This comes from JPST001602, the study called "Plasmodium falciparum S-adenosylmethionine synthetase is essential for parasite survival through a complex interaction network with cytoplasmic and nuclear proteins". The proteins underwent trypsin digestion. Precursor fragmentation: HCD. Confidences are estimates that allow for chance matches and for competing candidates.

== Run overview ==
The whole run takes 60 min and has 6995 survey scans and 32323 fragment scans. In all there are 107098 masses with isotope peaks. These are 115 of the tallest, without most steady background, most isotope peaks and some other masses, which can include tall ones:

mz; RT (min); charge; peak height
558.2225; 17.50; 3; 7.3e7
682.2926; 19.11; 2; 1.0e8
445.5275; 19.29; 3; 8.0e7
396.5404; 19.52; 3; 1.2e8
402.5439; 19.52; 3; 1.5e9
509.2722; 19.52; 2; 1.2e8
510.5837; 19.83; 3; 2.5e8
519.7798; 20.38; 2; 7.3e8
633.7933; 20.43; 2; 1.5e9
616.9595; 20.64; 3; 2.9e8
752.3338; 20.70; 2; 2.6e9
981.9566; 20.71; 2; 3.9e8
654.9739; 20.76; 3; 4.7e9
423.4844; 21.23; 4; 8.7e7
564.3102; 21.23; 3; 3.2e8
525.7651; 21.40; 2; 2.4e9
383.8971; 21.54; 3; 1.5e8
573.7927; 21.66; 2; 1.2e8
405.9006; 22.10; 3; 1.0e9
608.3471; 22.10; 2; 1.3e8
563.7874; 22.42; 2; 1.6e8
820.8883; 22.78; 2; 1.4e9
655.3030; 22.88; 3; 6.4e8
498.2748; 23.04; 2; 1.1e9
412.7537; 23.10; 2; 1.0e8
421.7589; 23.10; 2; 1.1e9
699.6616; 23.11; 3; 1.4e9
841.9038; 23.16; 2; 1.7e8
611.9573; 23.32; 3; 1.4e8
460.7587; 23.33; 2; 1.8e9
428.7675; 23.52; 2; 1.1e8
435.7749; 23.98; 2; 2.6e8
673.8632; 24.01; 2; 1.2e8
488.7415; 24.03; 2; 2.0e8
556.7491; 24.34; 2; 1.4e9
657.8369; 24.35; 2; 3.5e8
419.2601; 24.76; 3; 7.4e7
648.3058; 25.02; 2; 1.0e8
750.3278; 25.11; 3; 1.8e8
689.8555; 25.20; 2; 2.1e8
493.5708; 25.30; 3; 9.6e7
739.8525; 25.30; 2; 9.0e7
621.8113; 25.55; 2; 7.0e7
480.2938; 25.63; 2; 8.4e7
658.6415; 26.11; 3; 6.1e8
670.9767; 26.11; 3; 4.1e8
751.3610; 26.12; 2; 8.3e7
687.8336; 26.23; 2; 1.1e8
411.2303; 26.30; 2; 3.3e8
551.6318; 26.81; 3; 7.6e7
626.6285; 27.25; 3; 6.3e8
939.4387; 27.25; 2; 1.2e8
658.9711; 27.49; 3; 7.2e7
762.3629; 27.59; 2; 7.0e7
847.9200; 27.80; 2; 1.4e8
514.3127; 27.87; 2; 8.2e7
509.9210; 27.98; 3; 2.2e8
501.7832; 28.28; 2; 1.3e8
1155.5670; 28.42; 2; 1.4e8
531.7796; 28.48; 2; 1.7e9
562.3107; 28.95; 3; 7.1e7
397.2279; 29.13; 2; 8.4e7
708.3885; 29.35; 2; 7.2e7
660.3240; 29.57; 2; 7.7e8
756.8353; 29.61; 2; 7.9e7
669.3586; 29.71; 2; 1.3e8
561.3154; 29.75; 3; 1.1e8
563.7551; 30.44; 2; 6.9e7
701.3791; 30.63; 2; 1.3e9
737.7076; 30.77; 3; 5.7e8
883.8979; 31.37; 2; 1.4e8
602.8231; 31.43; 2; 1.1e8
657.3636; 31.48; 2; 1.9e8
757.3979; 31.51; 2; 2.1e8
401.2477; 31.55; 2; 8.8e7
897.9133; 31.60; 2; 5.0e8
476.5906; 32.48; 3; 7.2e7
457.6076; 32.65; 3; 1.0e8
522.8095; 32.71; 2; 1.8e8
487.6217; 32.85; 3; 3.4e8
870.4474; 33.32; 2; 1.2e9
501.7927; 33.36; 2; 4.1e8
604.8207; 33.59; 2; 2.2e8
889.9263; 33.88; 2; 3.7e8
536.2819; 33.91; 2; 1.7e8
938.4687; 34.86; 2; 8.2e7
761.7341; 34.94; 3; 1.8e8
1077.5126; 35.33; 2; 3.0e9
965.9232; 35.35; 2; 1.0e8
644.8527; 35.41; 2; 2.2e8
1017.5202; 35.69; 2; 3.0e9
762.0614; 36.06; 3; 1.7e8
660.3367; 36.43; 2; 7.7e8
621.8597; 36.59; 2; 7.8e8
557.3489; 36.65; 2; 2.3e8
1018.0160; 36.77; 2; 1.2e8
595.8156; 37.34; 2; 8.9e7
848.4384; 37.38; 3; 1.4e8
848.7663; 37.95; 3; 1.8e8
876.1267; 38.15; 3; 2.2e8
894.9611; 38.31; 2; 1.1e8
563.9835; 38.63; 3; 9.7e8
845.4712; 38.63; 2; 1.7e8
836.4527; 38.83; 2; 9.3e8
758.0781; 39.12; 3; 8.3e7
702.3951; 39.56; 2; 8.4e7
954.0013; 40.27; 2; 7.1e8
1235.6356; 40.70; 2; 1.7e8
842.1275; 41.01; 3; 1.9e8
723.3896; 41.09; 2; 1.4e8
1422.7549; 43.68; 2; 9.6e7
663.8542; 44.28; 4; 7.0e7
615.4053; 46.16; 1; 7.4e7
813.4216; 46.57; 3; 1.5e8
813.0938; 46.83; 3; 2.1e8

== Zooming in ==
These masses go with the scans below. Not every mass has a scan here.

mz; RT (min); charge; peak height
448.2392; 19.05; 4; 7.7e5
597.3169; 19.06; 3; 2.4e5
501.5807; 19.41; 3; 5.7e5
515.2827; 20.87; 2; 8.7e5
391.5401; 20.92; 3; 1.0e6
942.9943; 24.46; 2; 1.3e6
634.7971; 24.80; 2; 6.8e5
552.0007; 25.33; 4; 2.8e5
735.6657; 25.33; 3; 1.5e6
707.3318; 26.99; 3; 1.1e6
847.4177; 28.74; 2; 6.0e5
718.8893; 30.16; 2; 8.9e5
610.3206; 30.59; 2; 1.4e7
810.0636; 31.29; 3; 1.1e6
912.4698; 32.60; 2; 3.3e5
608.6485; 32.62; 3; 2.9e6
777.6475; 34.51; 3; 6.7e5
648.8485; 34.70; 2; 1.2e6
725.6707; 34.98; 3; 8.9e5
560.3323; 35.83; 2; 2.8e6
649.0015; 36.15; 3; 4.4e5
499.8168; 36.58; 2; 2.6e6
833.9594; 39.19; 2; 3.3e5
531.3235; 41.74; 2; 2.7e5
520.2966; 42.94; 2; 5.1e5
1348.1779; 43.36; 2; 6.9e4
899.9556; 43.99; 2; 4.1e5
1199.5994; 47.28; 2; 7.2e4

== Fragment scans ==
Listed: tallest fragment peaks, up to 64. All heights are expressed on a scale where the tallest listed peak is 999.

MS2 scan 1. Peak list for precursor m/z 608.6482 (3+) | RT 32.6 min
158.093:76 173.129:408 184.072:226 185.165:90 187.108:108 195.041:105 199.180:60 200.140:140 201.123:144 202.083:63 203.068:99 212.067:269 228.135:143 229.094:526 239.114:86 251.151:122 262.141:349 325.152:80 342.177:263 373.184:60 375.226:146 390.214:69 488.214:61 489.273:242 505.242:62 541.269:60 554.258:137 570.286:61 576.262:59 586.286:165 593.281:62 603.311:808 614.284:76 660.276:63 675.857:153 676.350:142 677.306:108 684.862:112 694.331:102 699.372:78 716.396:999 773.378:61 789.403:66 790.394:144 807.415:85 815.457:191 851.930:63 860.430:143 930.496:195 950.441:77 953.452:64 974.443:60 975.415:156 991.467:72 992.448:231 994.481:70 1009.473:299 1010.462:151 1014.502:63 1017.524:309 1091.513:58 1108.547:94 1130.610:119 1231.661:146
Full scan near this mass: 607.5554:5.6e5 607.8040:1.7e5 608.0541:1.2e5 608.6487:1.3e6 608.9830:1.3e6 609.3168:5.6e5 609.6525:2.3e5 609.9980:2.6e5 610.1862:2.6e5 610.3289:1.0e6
Fragment ions:
173.129: int(LS-CO)
200.140: int(NI-CO)
201.123: int(LS)
203.068: int(SD)
212.067: b2-NH3
228.135: int(NI)
229.094: b2
239.114: int(HT)
251.151: int(IH)
262.141: y2
342.177: int(NNI)
375.226: y3
489.273: y4
505.242: b9^2
576.262: b5-NH3
586.286: y5-NH3
593.281: b5
603.311: y5
675.857: y12-H2O^2
676.350: y12-NH3^2
677.306: b6-NH3
684.862: y12^2
694.331: b6
699.372: y6-NH3
716.396: y6
789.403: b7-H2O
790.394: b7-NH3
807.415: b7
815.457: y7
930.496: y8
991.467: b9-H2O
992.448: b9-NH3
1009.473: b9
1017.524: y9
1091.513: b10-NH3
1108.547: b10
1130.610: y10
1231.661: y11
Possible sequences:
* NNNIHTLSDVLNNIDK [98%]

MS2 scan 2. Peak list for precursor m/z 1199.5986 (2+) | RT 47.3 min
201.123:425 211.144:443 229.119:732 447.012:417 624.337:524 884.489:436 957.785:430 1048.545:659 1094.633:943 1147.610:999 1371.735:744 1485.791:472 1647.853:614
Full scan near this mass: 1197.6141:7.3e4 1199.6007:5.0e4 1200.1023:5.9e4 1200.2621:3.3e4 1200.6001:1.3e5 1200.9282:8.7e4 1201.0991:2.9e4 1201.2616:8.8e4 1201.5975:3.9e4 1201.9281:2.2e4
Fragment ions:
201.123: a2
211.144: int(PI)
229.119: b2
624.337: y5
884.489: y7
1094.633: y9
1371.735: y11
Possible sequences:
* DIMNNYYINYPILFLSNYK [90%]

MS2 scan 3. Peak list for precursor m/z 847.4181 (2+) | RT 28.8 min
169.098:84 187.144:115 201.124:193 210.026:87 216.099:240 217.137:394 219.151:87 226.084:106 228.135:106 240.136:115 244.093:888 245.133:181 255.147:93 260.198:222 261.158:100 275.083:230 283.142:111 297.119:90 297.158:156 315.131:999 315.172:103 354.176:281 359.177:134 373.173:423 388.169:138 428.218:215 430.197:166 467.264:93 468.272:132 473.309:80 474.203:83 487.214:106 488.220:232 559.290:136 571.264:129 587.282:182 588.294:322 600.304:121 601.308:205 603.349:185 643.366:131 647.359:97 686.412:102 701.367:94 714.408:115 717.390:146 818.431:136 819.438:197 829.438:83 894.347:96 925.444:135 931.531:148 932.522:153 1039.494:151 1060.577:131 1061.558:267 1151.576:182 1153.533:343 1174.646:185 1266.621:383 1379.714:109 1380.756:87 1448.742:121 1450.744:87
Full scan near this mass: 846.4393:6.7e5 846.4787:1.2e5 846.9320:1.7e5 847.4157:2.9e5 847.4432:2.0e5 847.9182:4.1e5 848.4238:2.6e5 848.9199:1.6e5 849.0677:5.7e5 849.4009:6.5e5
Fragment ions:
216.099: a2
226.084: b2-H2O
244.093: b2
260.198: y2
297.119: b3-H2O
315.131: b3
388.169: int(C[Carbamidomethyl]NI)
428.218: b4
647.359: y5
925.444: y7
1039.494: y8
1153.533: y9
1266.621: y10
1379.714: y11
1450.744: y12
Possible sequences:
* NEAIINNYDC[Carbamidomethyl]NIIK [99%]

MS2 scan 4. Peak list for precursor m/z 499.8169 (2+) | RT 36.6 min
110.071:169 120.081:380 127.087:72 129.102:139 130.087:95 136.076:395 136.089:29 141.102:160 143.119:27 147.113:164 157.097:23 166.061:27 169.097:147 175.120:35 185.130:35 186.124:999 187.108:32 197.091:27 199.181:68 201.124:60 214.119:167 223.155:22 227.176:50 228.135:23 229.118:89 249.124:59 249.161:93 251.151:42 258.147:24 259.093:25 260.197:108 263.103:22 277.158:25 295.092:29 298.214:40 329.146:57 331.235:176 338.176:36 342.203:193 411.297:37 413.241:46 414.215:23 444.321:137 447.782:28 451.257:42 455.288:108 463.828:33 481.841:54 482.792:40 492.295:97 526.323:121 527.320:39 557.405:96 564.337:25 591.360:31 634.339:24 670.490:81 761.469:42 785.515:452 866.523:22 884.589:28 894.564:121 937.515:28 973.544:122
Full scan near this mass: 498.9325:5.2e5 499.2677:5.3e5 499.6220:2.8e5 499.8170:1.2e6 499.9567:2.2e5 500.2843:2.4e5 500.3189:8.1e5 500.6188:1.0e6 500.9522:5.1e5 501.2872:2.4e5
Fragment ions:
129.102: y1-H2O
130.087: y1-NH3
147.113: y1
185.130: int(IA)
186.124: a2
197.091: b2-NH3
199.181: int(LL-CO)
201.124: int(DL-CO)
214.119: b2
227.176: int(LL)
229.118: int(DL)
260.197: y2
298.214: int(LIA)
329.146: b3
331.235: y3
342.203: int(DLL)
411.297: int(LLIA)
444.321: y4
455.288: int(DLLI)
557.405: y5
670.490: y6
785.515: y7
884.589: y8
Possible sequences:
* NVDLLIALK [99%]

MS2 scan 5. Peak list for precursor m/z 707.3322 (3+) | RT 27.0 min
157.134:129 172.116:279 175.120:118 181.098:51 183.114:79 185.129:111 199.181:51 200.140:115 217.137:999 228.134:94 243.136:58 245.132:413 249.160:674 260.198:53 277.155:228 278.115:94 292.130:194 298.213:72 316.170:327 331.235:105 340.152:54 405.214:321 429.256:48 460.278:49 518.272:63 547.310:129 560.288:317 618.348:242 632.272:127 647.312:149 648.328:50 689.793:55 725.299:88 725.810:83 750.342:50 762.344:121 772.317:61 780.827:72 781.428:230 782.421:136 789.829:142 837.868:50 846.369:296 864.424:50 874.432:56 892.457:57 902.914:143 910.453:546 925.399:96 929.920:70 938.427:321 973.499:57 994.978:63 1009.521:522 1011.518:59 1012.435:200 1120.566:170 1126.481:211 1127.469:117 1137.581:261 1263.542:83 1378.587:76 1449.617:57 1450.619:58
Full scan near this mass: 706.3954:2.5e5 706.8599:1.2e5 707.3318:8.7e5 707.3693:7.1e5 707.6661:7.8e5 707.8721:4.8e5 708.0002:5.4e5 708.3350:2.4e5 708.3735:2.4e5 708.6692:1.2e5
Fragment ions:
157.134: int(LA-CO)
175.120: y1
185.129: int(LA)
217.137: a2
243.136: int(IE)
245.132: b2
298.213: int(LAI)
316.170: b3
429.256: b4
518.272: y4
632.272: y10^2
647.312: y5
689.793: y11^2
725.299: y12^2
762.344: y6
780.827: y13-H2O^2
789.829: y13^2
837.868: y14-NH3^2
846.369: y14^2
902.914: y15^2
925.399: y7
929.920: y16-NH3^2
938.427: y16^2
994.978: y17^2
1012.435: y8
1126.481: y9
1263.542: y10
1378.587: y11
1449.617: y12
1450.619: y12 iso1
Possible sequences:
* MLAIIEADHNSYDENTQR [99%]
Probable second peptide in the scan: LYQVEYASEAIK (2+), giving y2 260.198, b2 277.155, y3 331.235, b3 405.214, y4 460.278, y5 547.310, y6 618.348, y8 910.453, y9 1009.521, y10 1137.581

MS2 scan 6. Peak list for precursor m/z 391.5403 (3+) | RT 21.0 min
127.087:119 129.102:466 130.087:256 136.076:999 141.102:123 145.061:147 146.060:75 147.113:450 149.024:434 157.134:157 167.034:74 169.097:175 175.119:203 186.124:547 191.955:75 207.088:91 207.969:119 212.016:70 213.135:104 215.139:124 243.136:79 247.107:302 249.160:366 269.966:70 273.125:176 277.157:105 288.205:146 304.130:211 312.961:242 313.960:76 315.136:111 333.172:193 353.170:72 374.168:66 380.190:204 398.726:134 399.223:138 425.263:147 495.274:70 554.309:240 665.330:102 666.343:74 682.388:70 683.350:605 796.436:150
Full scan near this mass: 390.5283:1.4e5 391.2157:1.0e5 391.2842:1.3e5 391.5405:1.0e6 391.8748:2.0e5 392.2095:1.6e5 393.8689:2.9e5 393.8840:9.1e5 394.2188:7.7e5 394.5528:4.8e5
Fragment ions:
136.076: imm Y
175.119: y1
186.124: a2
213.135: y3^2
288.205: y2
333.172: y5-H2O^2
398.726: y6^2
425.263: y3
554.309: y4
665.330: y5-H2O
683.350: y5
796.436: y6
Possible sequences:
* NVYIEEHIR [99%]

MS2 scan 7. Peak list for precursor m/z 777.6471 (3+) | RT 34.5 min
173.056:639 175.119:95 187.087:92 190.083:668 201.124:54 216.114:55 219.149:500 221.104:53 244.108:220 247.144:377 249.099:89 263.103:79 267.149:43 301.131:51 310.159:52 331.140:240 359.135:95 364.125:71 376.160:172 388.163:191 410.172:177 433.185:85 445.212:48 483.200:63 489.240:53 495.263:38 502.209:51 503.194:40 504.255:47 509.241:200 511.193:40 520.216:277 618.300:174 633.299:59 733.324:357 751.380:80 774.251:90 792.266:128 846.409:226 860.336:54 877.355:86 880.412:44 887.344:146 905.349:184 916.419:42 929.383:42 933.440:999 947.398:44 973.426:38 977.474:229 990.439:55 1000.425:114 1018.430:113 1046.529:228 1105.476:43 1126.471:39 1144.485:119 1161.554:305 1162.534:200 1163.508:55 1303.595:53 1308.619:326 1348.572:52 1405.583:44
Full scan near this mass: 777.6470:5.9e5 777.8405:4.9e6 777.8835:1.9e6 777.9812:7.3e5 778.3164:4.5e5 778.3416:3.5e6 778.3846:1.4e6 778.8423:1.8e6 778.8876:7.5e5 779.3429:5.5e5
Fragment ions: no ion series assigned
Possible sequences: unknown
Part of the spectrum fits: VFFDISIDNSNAGR (2+), giving y1 175.119, b2 247.144, y5 504.255, b4 509.241, y6 618.300, y7 733.324, y8 846.409, y9 933.440, y10 1046.529, y11 1161.554, y12 1308.619

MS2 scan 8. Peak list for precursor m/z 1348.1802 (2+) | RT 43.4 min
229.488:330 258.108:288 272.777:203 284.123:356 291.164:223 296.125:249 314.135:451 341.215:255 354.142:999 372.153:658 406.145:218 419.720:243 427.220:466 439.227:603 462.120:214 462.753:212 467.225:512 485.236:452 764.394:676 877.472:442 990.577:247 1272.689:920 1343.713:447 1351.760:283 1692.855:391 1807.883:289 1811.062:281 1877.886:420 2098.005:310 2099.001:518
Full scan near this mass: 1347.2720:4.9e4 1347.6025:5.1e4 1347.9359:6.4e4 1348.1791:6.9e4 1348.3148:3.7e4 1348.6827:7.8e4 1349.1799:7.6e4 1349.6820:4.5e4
Fragment ions:
258.108: b2
284.123: int(DAP)
341.215: int(NLL)
354.142: b3-H2O
372.153: b3
467.225: b4-H2O
485.236: b4
764.394: y6
877.472: y7
990.577: y8
1272.689: y11
1343.713: y12
1692.855: y15
2098.005: y19
2099.001: y19 iso1
Possible sequences:
* EQNLLGYANSFDAPNALLFENLNK [90%]

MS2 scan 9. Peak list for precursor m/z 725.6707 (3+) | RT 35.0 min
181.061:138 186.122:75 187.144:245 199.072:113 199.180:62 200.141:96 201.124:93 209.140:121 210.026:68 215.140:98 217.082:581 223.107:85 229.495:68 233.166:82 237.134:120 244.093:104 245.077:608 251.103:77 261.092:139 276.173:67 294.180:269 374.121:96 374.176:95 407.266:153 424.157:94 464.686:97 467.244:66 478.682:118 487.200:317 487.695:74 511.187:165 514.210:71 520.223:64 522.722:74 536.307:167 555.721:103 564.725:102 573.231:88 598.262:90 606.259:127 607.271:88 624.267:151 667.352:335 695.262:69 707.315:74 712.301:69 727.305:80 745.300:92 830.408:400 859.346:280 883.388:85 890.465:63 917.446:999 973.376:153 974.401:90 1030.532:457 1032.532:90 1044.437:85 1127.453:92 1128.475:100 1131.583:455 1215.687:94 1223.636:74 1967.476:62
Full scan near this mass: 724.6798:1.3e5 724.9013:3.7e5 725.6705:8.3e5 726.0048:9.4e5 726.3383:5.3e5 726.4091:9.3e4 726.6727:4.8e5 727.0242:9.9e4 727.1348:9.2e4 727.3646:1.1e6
Fragment ions:
187.144: int(TL-CO)
201.124: int(LS)
215.140: int(TL)
217.082: a2
223.107: int(SY-CO)
244.093: int(EN)
245.077: b2
251.103: int(SY)
261.092: int(ME)
276.173: y2-H2O
294.180: y2
374.121: b3
374.176: int(MEL)
407.266: y3
424.157: int(YME)
478.682: b8-NH3^2
487.200: b8^2
511.187: int(SYME)
514.210: b9-NH3^2
522.722: b9^2
536.307: y4
564.725: b10-NH3^2
573.231: b10^2
667.352: y5
745.300: b6
830.408: y6
859.346: b7
917.446: y7
973.376: b8
1030.532: y8
1044.437: b9
1127.453: b10-H2O
1131.583: y9
Possible sequences:
* DEENKENNATLSYMELFK [99%]

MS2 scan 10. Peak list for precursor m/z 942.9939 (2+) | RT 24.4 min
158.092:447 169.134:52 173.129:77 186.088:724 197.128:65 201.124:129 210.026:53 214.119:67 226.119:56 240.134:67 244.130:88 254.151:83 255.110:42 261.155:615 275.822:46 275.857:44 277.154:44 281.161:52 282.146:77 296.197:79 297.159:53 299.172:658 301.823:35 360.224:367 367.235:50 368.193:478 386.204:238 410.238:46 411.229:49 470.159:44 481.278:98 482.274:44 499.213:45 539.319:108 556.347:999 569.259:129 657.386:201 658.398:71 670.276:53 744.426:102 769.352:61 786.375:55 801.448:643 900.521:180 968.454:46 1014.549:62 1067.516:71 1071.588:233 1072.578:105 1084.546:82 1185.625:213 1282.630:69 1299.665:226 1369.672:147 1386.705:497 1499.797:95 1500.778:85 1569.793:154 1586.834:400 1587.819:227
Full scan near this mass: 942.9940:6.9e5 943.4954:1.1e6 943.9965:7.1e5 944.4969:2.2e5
Fragment ions:
158.092: a2
169.134: int(PV-CO)
173.129: int(IS-CO)
186.088: b2
197.128: int(PV)
201.124: int(IS)
214.119: int(NV)
244.130: y2-NH3
261.155: y2
281.161: b3-H2O
282.146: b3-NH3
296.197: int(PVV)
299.172: b3
360.224: y3
368.193: b4-H2O
386.204: b4
410.238: int(PVVN)
481.278: b5-H2O
539.319: y5-NH3
556.347: y5
657.386: y6
744.426: y7
801.448: y8
900.521: y9
968.454: b10-NH3
1014.549: y10
1067.516: b11-NH3
1071.588: y11
1084.546: b11
1185.625: y12
1282.630: y13-NH3
1299.665: y13
1369.672: y14-NH3
1386.705: y14
1499.797: y15
1569.793: y16-NH3
1586.834: y16
Possible sequences:
* NAISLSNNGNVGSTPVVNK [99%]

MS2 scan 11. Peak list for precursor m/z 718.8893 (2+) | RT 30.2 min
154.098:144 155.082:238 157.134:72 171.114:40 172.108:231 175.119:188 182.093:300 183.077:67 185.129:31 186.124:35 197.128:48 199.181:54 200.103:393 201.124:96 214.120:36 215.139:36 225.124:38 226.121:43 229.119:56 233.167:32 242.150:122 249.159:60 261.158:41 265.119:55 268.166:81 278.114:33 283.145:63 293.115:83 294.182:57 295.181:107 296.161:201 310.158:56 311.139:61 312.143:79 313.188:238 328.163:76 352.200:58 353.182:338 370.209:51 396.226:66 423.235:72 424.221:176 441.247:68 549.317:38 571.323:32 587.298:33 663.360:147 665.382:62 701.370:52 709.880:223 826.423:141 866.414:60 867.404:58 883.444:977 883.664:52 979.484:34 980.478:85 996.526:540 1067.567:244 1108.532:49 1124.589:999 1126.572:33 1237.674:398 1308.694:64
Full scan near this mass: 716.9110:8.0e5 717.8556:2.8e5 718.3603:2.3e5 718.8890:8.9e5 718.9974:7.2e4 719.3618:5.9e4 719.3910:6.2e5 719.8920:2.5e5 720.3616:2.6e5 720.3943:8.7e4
Fragment ions:
157.134: int(AI-CO)
171.114: int(IG)
172.108: a2
175.119: y1
182.093: b2-H2O
183.077: b2-NH3
185.129: int(AI)
200.103: b2
242.150: int(AIG)
278.114: int(YN)
295.181: b3-H2O
296.161: b3-NH3
313.188: b3
352.200: b4-H2O
353.182: b4-NH3
370.209: b4
423.235: b5-H2O
424.221: b5-NH3
441.247: b5
549.317: y4
663.360: y5
709.880: parent-H2O^2
826.423: y6
866.414: y7-NH3
883.444: y7
996.526: y8
1067.567: y9
1124.589: y10
1237.674: y11
Possible sequences:
* QAIGAIGYNQFVR [99%]

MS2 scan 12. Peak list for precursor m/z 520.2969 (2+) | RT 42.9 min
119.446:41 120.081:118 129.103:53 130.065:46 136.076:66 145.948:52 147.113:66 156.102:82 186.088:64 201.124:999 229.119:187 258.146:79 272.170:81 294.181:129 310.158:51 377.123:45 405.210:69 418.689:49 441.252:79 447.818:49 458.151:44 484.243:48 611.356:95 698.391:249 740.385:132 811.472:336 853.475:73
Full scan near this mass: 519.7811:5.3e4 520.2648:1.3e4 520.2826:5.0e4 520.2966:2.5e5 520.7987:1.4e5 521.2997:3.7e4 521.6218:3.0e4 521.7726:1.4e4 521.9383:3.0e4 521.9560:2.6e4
Fragment ions:
120.081: imm F
129.103: y1-H2O
147.113: y1
201.124: a2
229.119: b2
258.146: int(LSG)
294.181: y2
441.252: y3
611.356: y5
698.391: y6
811.472: y7
Possible sequences:
* DILSGLFFK [99%]

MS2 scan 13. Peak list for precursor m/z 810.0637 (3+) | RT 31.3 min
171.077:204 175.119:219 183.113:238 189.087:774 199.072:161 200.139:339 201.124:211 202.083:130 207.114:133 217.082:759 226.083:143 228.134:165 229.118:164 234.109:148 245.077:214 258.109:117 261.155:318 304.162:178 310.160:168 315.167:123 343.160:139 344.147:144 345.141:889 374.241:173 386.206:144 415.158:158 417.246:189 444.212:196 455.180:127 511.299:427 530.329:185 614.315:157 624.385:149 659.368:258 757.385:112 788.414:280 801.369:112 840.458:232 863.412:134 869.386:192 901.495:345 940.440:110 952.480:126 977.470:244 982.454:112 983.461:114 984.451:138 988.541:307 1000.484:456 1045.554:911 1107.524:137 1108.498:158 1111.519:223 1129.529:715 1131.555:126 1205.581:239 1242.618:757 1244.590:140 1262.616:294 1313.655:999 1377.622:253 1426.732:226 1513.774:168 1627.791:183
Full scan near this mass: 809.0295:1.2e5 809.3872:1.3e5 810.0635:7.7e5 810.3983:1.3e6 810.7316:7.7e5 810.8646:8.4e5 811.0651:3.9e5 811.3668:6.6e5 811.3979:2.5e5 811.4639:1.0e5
Fragment ions:
183.113: int(SL-H2O)
189.087: a2
199.072: b2-H2O
200.139: int(QV-CO)
201.124: int(SL)
202.083: int(NS)
217.082: b2
228.134: int(QV)
229.118: int(VE)
245.077: int(ED)
258.109: int(EQ)
261.155: y2
315.167: int(INS)
343.160: int(DIN)
344.147: int(VED)
345.141: b3
374.241: y3
386.206: int(NSLA)
444.212: b4
511.299: y4
624.385: y5
757.385: y13^2
801.369: b7
840.458: y7
983.461: y8-NH3
1000.484: y8
1111.519: y9-H2O
1129.529: y9
1242.618: y10
1313.655: y11
1426.732: y12
1513.774: y13
1627.791: y14
Possible sequences:
* SEQVEDINSLAIEC[Carbamidomethyl]SELHINK [99%]
Probable second peptide in the scan: ENDGC[Carbamidomethyl]GSLEELIER (2+), giving y1 175.119, y2 304.162, y3 417.246, y4 530.329, y5 659.368, y6 788.414, y7 901.495, y9 1045.554, y10 1205.581

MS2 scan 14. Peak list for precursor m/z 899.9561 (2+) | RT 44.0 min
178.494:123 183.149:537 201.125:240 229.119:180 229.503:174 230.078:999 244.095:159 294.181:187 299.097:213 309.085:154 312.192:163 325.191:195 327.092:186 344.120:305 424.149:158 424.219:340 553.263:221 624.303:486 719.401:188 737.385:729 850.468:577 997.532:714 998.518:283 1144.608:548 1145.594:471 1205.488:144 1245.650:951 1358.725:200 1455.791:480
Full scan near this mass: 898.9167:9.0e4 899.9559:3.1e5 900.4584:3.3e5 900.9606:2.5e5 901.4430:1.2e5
Fragment ions:
230.078: b2
244.095: int(EN)
294.181: int(PIT-H2O)
312.192: int(PIT)
327.092: b3-NH3
344.120: b3
424.149: b4-NH3
424.219: y3
553.263: y4
624.303: y5
719.401: y12-H2O^2
737.385: y6
850.468: y7
997.532: y8
1144.608: y9
1245.650: y10
1358.725: y11
1455.791: y12
Possible sequences:
* NDNPITFFIIAENYK [99%]

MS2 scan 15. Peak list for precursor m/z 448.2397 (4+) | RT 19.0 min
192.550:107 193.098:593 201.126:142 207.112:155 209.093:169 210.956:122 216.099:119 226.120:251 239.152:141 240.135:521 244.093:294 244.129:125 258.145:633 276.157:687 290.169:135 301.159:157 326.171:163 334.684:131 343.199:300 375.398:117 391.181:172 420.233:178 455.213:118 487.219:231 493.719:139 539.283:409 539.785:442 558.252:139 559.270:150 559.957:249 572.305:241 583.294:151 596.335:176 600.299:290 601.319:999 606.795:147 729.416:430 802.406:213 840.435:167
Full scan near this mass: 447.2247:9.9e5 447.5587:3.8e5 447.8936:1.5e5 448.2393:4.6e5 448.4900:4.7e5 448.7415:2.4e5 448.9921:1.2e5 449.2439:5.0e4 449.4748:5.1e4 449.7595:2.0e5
Fragment ions:
201.126: a2
216.099: int(NE-CO)
244.093: int(NE)
244.129: int(DK)
258.145: y2-H2O
276.157: y2
301.159: y5^2
326.171: int(PLD)
391.181: y3
420.233: y7-H2O^2
455.213: int(PLDE)
539.283: y9^2
539.785: y9^2 iso1
572.305: a5
600.299: b5
601.319: y5
729.416: y6
840.435: y7-NH3
Possible sequences:
* IDKNEIGYQKPLDEK [90%]

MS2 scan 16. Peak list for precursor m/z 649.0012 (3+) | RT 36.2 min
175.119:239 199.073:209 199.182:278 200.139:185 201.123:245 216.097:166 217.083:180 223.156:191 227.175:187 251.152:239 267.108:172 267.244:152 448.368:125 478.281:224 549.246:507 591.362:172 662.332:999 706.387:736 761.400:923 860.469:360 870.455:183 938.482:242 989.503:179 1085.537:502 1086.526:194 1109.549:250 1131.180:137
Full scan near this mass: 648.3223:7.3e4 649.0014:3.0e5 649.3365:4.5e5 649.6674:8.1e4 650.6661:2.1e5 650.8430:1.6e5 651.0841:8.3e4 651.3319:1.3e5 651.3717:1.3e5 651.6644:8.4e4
Fragment ions:
175.119: y1
199.073: int(SE-H2O)
199.182: int(II-CO)
217.083: int(SE)
223.156: a2
227.175: int(II)
251.152: b2
478.281: b4
549.246: y4
591.362: b5
662.332: y5
706.387: b6
761.400: y6
860.469: y7
938.482: b8-H2O
989.503: y8
1085.537: b9
Possible sequences:
* HIINIDYSEVVLENMR [99%]

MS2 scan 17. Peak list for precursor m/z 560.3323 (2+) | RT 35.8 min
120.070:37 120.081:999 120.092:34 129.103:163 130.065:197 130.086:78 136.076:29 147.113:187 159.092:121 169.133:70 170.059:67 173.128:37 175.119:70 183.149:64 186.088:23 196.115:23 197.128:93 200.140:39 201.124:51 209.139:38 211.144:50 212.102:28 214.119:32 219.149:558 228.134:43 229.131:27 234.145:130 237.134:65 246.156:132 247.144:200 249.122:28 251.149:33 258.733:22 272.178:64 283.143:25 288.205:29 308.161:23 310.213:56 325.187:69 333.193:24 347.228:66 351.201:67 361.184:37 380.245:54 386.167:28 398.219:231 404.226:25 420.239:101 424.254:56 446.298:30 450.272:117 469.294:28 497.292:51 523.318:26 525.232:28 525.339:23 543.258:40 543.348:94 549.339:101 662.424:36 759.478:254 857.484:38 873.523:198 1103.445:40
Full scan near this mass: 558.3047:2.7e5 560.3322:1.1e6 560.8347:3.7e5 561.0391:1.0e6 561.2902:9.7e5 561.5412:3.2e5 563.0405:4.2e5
Fragment ions: no ion series assigned
Possible sequences: unknown

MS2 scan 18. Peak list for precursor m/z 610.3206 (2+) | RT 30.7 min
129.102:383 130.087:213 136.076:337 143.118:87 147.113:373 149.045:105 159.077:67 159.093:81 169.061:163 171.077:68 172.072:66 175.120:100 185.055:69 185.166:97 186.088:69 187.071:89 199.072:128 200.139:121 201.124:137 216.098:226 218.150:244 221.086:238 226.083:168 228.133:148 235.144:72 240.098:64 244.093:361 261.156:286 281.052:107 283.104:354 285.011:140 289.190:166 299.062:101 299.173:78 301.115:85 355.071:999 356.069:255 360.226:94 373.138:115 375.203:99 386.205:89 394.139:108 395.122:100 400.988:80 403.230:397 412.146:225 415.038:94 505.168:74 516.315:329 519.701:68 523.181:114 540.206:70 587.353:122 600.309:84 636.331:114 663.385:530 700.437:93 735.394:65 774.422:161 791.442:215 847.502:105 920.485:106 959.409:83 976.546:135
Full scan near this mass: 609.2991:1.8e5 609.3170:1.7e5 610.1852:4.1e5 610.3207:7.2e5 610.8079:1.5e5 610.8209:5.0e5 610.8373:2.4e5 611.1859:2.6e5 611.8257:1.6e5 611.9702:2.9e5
Fragment ions:
129.102: y1-H2O
130.087: y1-NH3
147.113: y1
216.098: a2
226.083: b2-H2O
244.093: b2
261.156: y2
360.226: y3
373.138: b3
375.203: int(FLN)
587.353: y5
700.437: y6
847.502: y7
976.546: y8
Possible sequences:
* NEEFLNLVNK [99%]

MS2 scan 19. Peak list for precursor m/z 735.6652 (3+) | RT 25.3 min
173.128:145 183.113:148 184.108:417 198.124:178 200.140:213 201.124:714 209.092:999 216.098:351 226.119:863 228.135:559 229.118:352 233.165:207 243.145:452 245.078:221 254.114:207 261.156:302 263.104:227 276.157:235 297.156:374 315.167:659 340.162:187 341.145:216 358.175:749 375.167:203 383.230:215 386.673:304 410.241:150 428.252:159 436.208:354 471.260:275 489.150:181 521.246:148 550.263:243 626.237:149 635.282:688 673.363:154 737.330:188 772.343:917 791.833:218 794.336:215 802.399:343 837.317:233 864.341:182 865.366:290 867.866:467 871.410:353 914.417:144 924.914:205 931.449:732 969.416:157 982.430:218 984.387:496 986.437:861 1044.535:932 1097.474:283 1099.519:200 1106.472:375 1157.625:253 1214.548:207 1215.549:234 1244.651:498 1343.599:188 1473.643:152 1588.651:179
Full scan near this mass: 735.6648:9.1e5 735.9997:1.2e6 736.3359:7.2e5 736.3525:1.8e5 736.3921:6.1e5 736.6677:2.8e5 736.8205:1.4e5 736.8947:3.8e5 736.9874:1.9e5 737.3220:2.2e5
Fragment ions:
226.119: b2-NH3
243.145: b2
276.157: y2
340.162: b3-H2O
341.145: b3-NH3
358.175: b3
386.673: y6^2
436.208: y7^2
471.260: b4
489.150: int(DEED)
521.246: y4
550.263: y9^2
635.282: y5
772.343: y6
794.336: y13^2
867.866: y14^2
871.410: y7
969.416: y8-NH3
986.437: y8
1099.519: y9
1106.472: b9
1214.548: y10
1215.549: y10 iso1
1343.599: y11
Possible sequences:
* NKDIFDEEDIDVHNNMEK [99%]

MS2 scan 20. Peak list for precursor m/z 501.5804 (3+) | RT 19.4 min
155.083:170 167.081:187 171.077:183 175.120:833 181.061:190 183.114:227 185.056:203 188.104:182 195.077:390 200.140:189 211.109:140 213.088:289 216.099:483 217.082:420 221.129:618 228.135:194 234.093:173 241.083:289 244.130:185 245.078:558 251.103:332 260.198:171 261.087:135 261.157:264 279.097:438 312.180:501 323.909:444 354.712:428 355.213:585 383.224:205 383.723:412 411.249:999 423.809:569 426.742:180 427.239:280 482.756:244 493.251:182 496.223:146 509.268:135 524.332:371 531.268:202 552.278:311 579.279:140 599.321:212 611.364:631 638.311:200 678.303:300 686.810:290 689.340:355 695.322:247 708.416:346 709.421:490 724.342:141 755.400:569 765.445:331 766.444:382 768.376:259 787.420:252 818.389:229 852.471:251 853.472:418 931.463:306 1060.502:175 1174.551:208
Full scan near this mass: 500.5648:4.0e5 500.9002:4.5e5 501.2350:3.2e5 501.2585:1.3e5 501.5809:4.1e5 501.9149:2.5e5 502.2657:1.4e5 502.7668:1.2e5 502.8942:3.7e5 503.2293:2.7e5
Fragment ions:
200.140: a2
211.109: b2-NH3
228.135: b2
244.130: y2-NH3
261.157: y2
552.278: y4
638.311: y10^2
686.810: y11-NH3^2
689.340: y5
695.322: y11^2
818.389: y6
931.463: y7
1060.502: y8
1174.551: y9
Possible sequences:
* INTNELEHYQNK [99%]

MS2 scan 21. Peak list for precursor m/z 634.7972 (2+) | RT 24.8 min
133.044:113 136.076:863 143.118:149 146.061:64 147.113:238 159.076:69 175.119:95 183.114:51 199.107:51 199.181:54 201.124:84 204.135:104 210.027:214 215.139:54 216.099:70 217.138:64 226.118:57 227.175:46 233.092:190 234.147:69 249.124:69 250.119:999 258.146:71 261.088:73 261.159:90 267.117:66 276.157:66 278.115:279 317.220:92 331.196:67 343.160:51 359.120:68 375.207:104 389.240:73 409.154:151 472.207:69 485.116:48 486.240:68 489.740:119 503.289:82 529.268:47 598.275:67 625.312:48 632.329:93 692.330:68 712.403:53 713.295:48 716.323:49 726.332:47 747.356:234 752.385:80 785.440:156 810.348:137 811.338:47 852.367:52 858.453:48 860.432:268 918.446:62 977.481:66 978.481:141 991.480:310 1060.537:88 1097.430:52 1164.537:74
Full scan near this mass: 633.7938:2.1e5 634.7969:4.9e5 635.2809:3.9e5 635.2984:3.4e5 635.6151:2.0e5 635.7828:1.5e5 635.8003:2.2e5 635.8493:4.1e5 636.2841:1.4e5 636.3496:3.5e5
Fragment ions:
136.076: imm Y
147.113: y1
250.119: a2
258.146: y2-H2O
261.088: b2-NH3
276.157: y2
278.115: b2
359.120: int(DEN)
389.240: y3
409.154: b3
472.207: int(IDEN)
503.289: y4
632.329: y5
747.356: y6
860.432: y7
991.480: y8
Possible sequences:
* NYMIDENLEK [99%]

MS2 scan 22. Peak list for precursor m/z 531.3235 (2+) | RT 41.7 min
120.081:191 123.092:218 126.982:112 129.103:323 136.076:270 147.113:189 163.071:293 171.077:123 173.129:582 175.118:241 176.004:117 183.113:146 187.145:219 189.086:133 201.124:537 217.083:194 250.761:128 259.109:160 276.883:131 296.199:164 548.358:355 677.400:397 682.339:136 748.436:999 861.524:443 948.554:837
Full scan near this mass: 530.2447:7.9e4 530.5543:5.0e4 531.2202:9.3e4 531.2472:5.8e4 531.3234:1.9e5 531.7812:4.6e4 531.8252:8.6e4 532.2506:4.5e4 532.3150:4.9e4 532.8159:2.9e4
Fragment ions:
120.081: imm F
173.129: a2
175.118: y1
183.113: b2-H2O
201.124: b2
296.199: b3-H2O
548.358: y4
677.400: y5
748.436: y6
861.524: y7
948.554: y8
Possible sequences:
* ISLAEFILR [99%]

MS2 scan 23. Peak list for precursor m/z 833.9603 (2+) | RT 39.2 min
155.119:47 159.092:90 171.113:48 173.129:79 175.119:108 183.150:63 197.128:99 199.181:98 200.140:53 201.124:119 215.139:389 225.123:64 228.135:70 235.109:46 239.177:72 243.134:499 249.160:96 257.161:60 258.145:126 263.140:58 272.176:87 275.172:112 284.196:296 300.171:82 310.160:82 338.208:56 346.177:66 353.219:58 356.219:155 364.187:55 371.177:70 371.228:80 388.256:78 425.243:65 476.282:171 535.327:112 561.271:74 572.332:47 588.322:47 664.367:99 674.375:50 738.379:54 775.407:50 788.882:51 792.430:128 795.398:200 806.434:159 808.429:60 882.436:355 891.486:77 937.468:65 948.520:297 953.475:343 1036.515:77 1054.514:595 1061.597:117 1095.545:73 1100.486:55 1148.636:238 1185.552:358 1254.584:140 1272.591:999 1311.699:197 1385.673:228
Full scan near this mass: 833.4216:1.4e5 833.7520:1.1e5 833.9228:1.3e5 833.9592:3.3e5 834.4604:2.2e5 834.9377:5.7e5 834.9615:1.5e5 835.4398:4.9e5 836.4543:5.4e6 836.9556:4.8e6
Fragment ions:
215.139: a2
225.123: b2-H2O
243.134: b2
257.161: y2-H2O
258.145: y2-NH3
275.172: y2
338.208: b3-H2O
346.177: int(LYS-H2O)
356.219: b3
364.187: int(LYS)
371.228: y3-NH3
388.256: y3
535.327: y4
664.367: y5
775.407: y6-NH3
792.430: y6
891.486: y7
948.520: y8
1061.597: y9
1148.636: y10
1311.699: y11
Possible sequences:
* ELLYSLGVQEFIQK [99%]
Probable second peptide in the scan: LGIISMTASGFDSLTR (2+), giving b2 171.113, y1 175.119, b3 284.196, y4 476.282, y6 738.379, y7 795.398, y8 882.436, y9 953.475, y10 1054.514, y11 1185.552, y12 1272.591, y13 1385.673

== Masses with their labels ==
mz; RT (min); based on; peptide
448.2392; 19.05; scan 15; IDKNEIGYQKPLDEK
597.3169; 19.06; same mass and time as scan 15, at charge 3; IDKNEIGYQKPLDEK
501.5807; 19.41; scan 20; INTNELEHYQNK
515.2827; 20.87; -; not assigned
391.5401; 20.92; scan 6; NVYIEEHIR
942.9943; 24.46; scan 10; NAISLSNNGNVGSTPVVNK
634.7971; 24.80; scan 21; NYMIDENLEK
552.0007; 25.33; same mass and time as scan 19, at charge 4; NKDIFDEEDIDVHNNMEK
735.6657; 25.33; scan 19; NKDIFDEEDIDVHNNMEK
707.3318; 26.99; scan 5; MLAIIEADHNSYDENTQR
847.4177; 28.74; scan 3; NEAIINNYDC[Carbamidomethyl]NIIK
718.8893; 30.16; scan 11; QAIGAIGYNQFVR
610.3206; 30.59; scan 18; NEEFLNLVNK
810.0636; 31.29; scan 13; SEQVEDINSLAIEC[Carbamidomethyl]SELHINK
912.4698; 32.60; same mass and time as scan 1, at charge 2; NNNIHTLSDVLNNIDK
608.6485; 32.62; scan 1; NNNIHTLSDVLNNIDK
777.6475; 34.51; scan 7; not assigned
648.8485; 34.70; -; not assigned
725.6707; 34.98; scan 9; DEENKENNATLSYMELFK
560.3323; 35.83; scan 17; not assigned
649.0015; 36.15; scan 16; HIINIDYSEVVLENMR
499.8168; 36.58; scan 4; NVDLLIALK
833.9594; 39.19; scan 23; ELLYSLGVQEFIQK
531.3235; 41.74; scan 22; ISLAEFILR
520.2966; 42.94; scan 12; DILSGLFFK
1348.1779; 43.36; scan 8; EQNLLGYANSFDAPNALLFENLNK
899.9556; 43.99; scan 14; NDNPITFFIIAENYK
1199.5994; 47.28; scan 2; DIMNNYYINYPILFLSNYK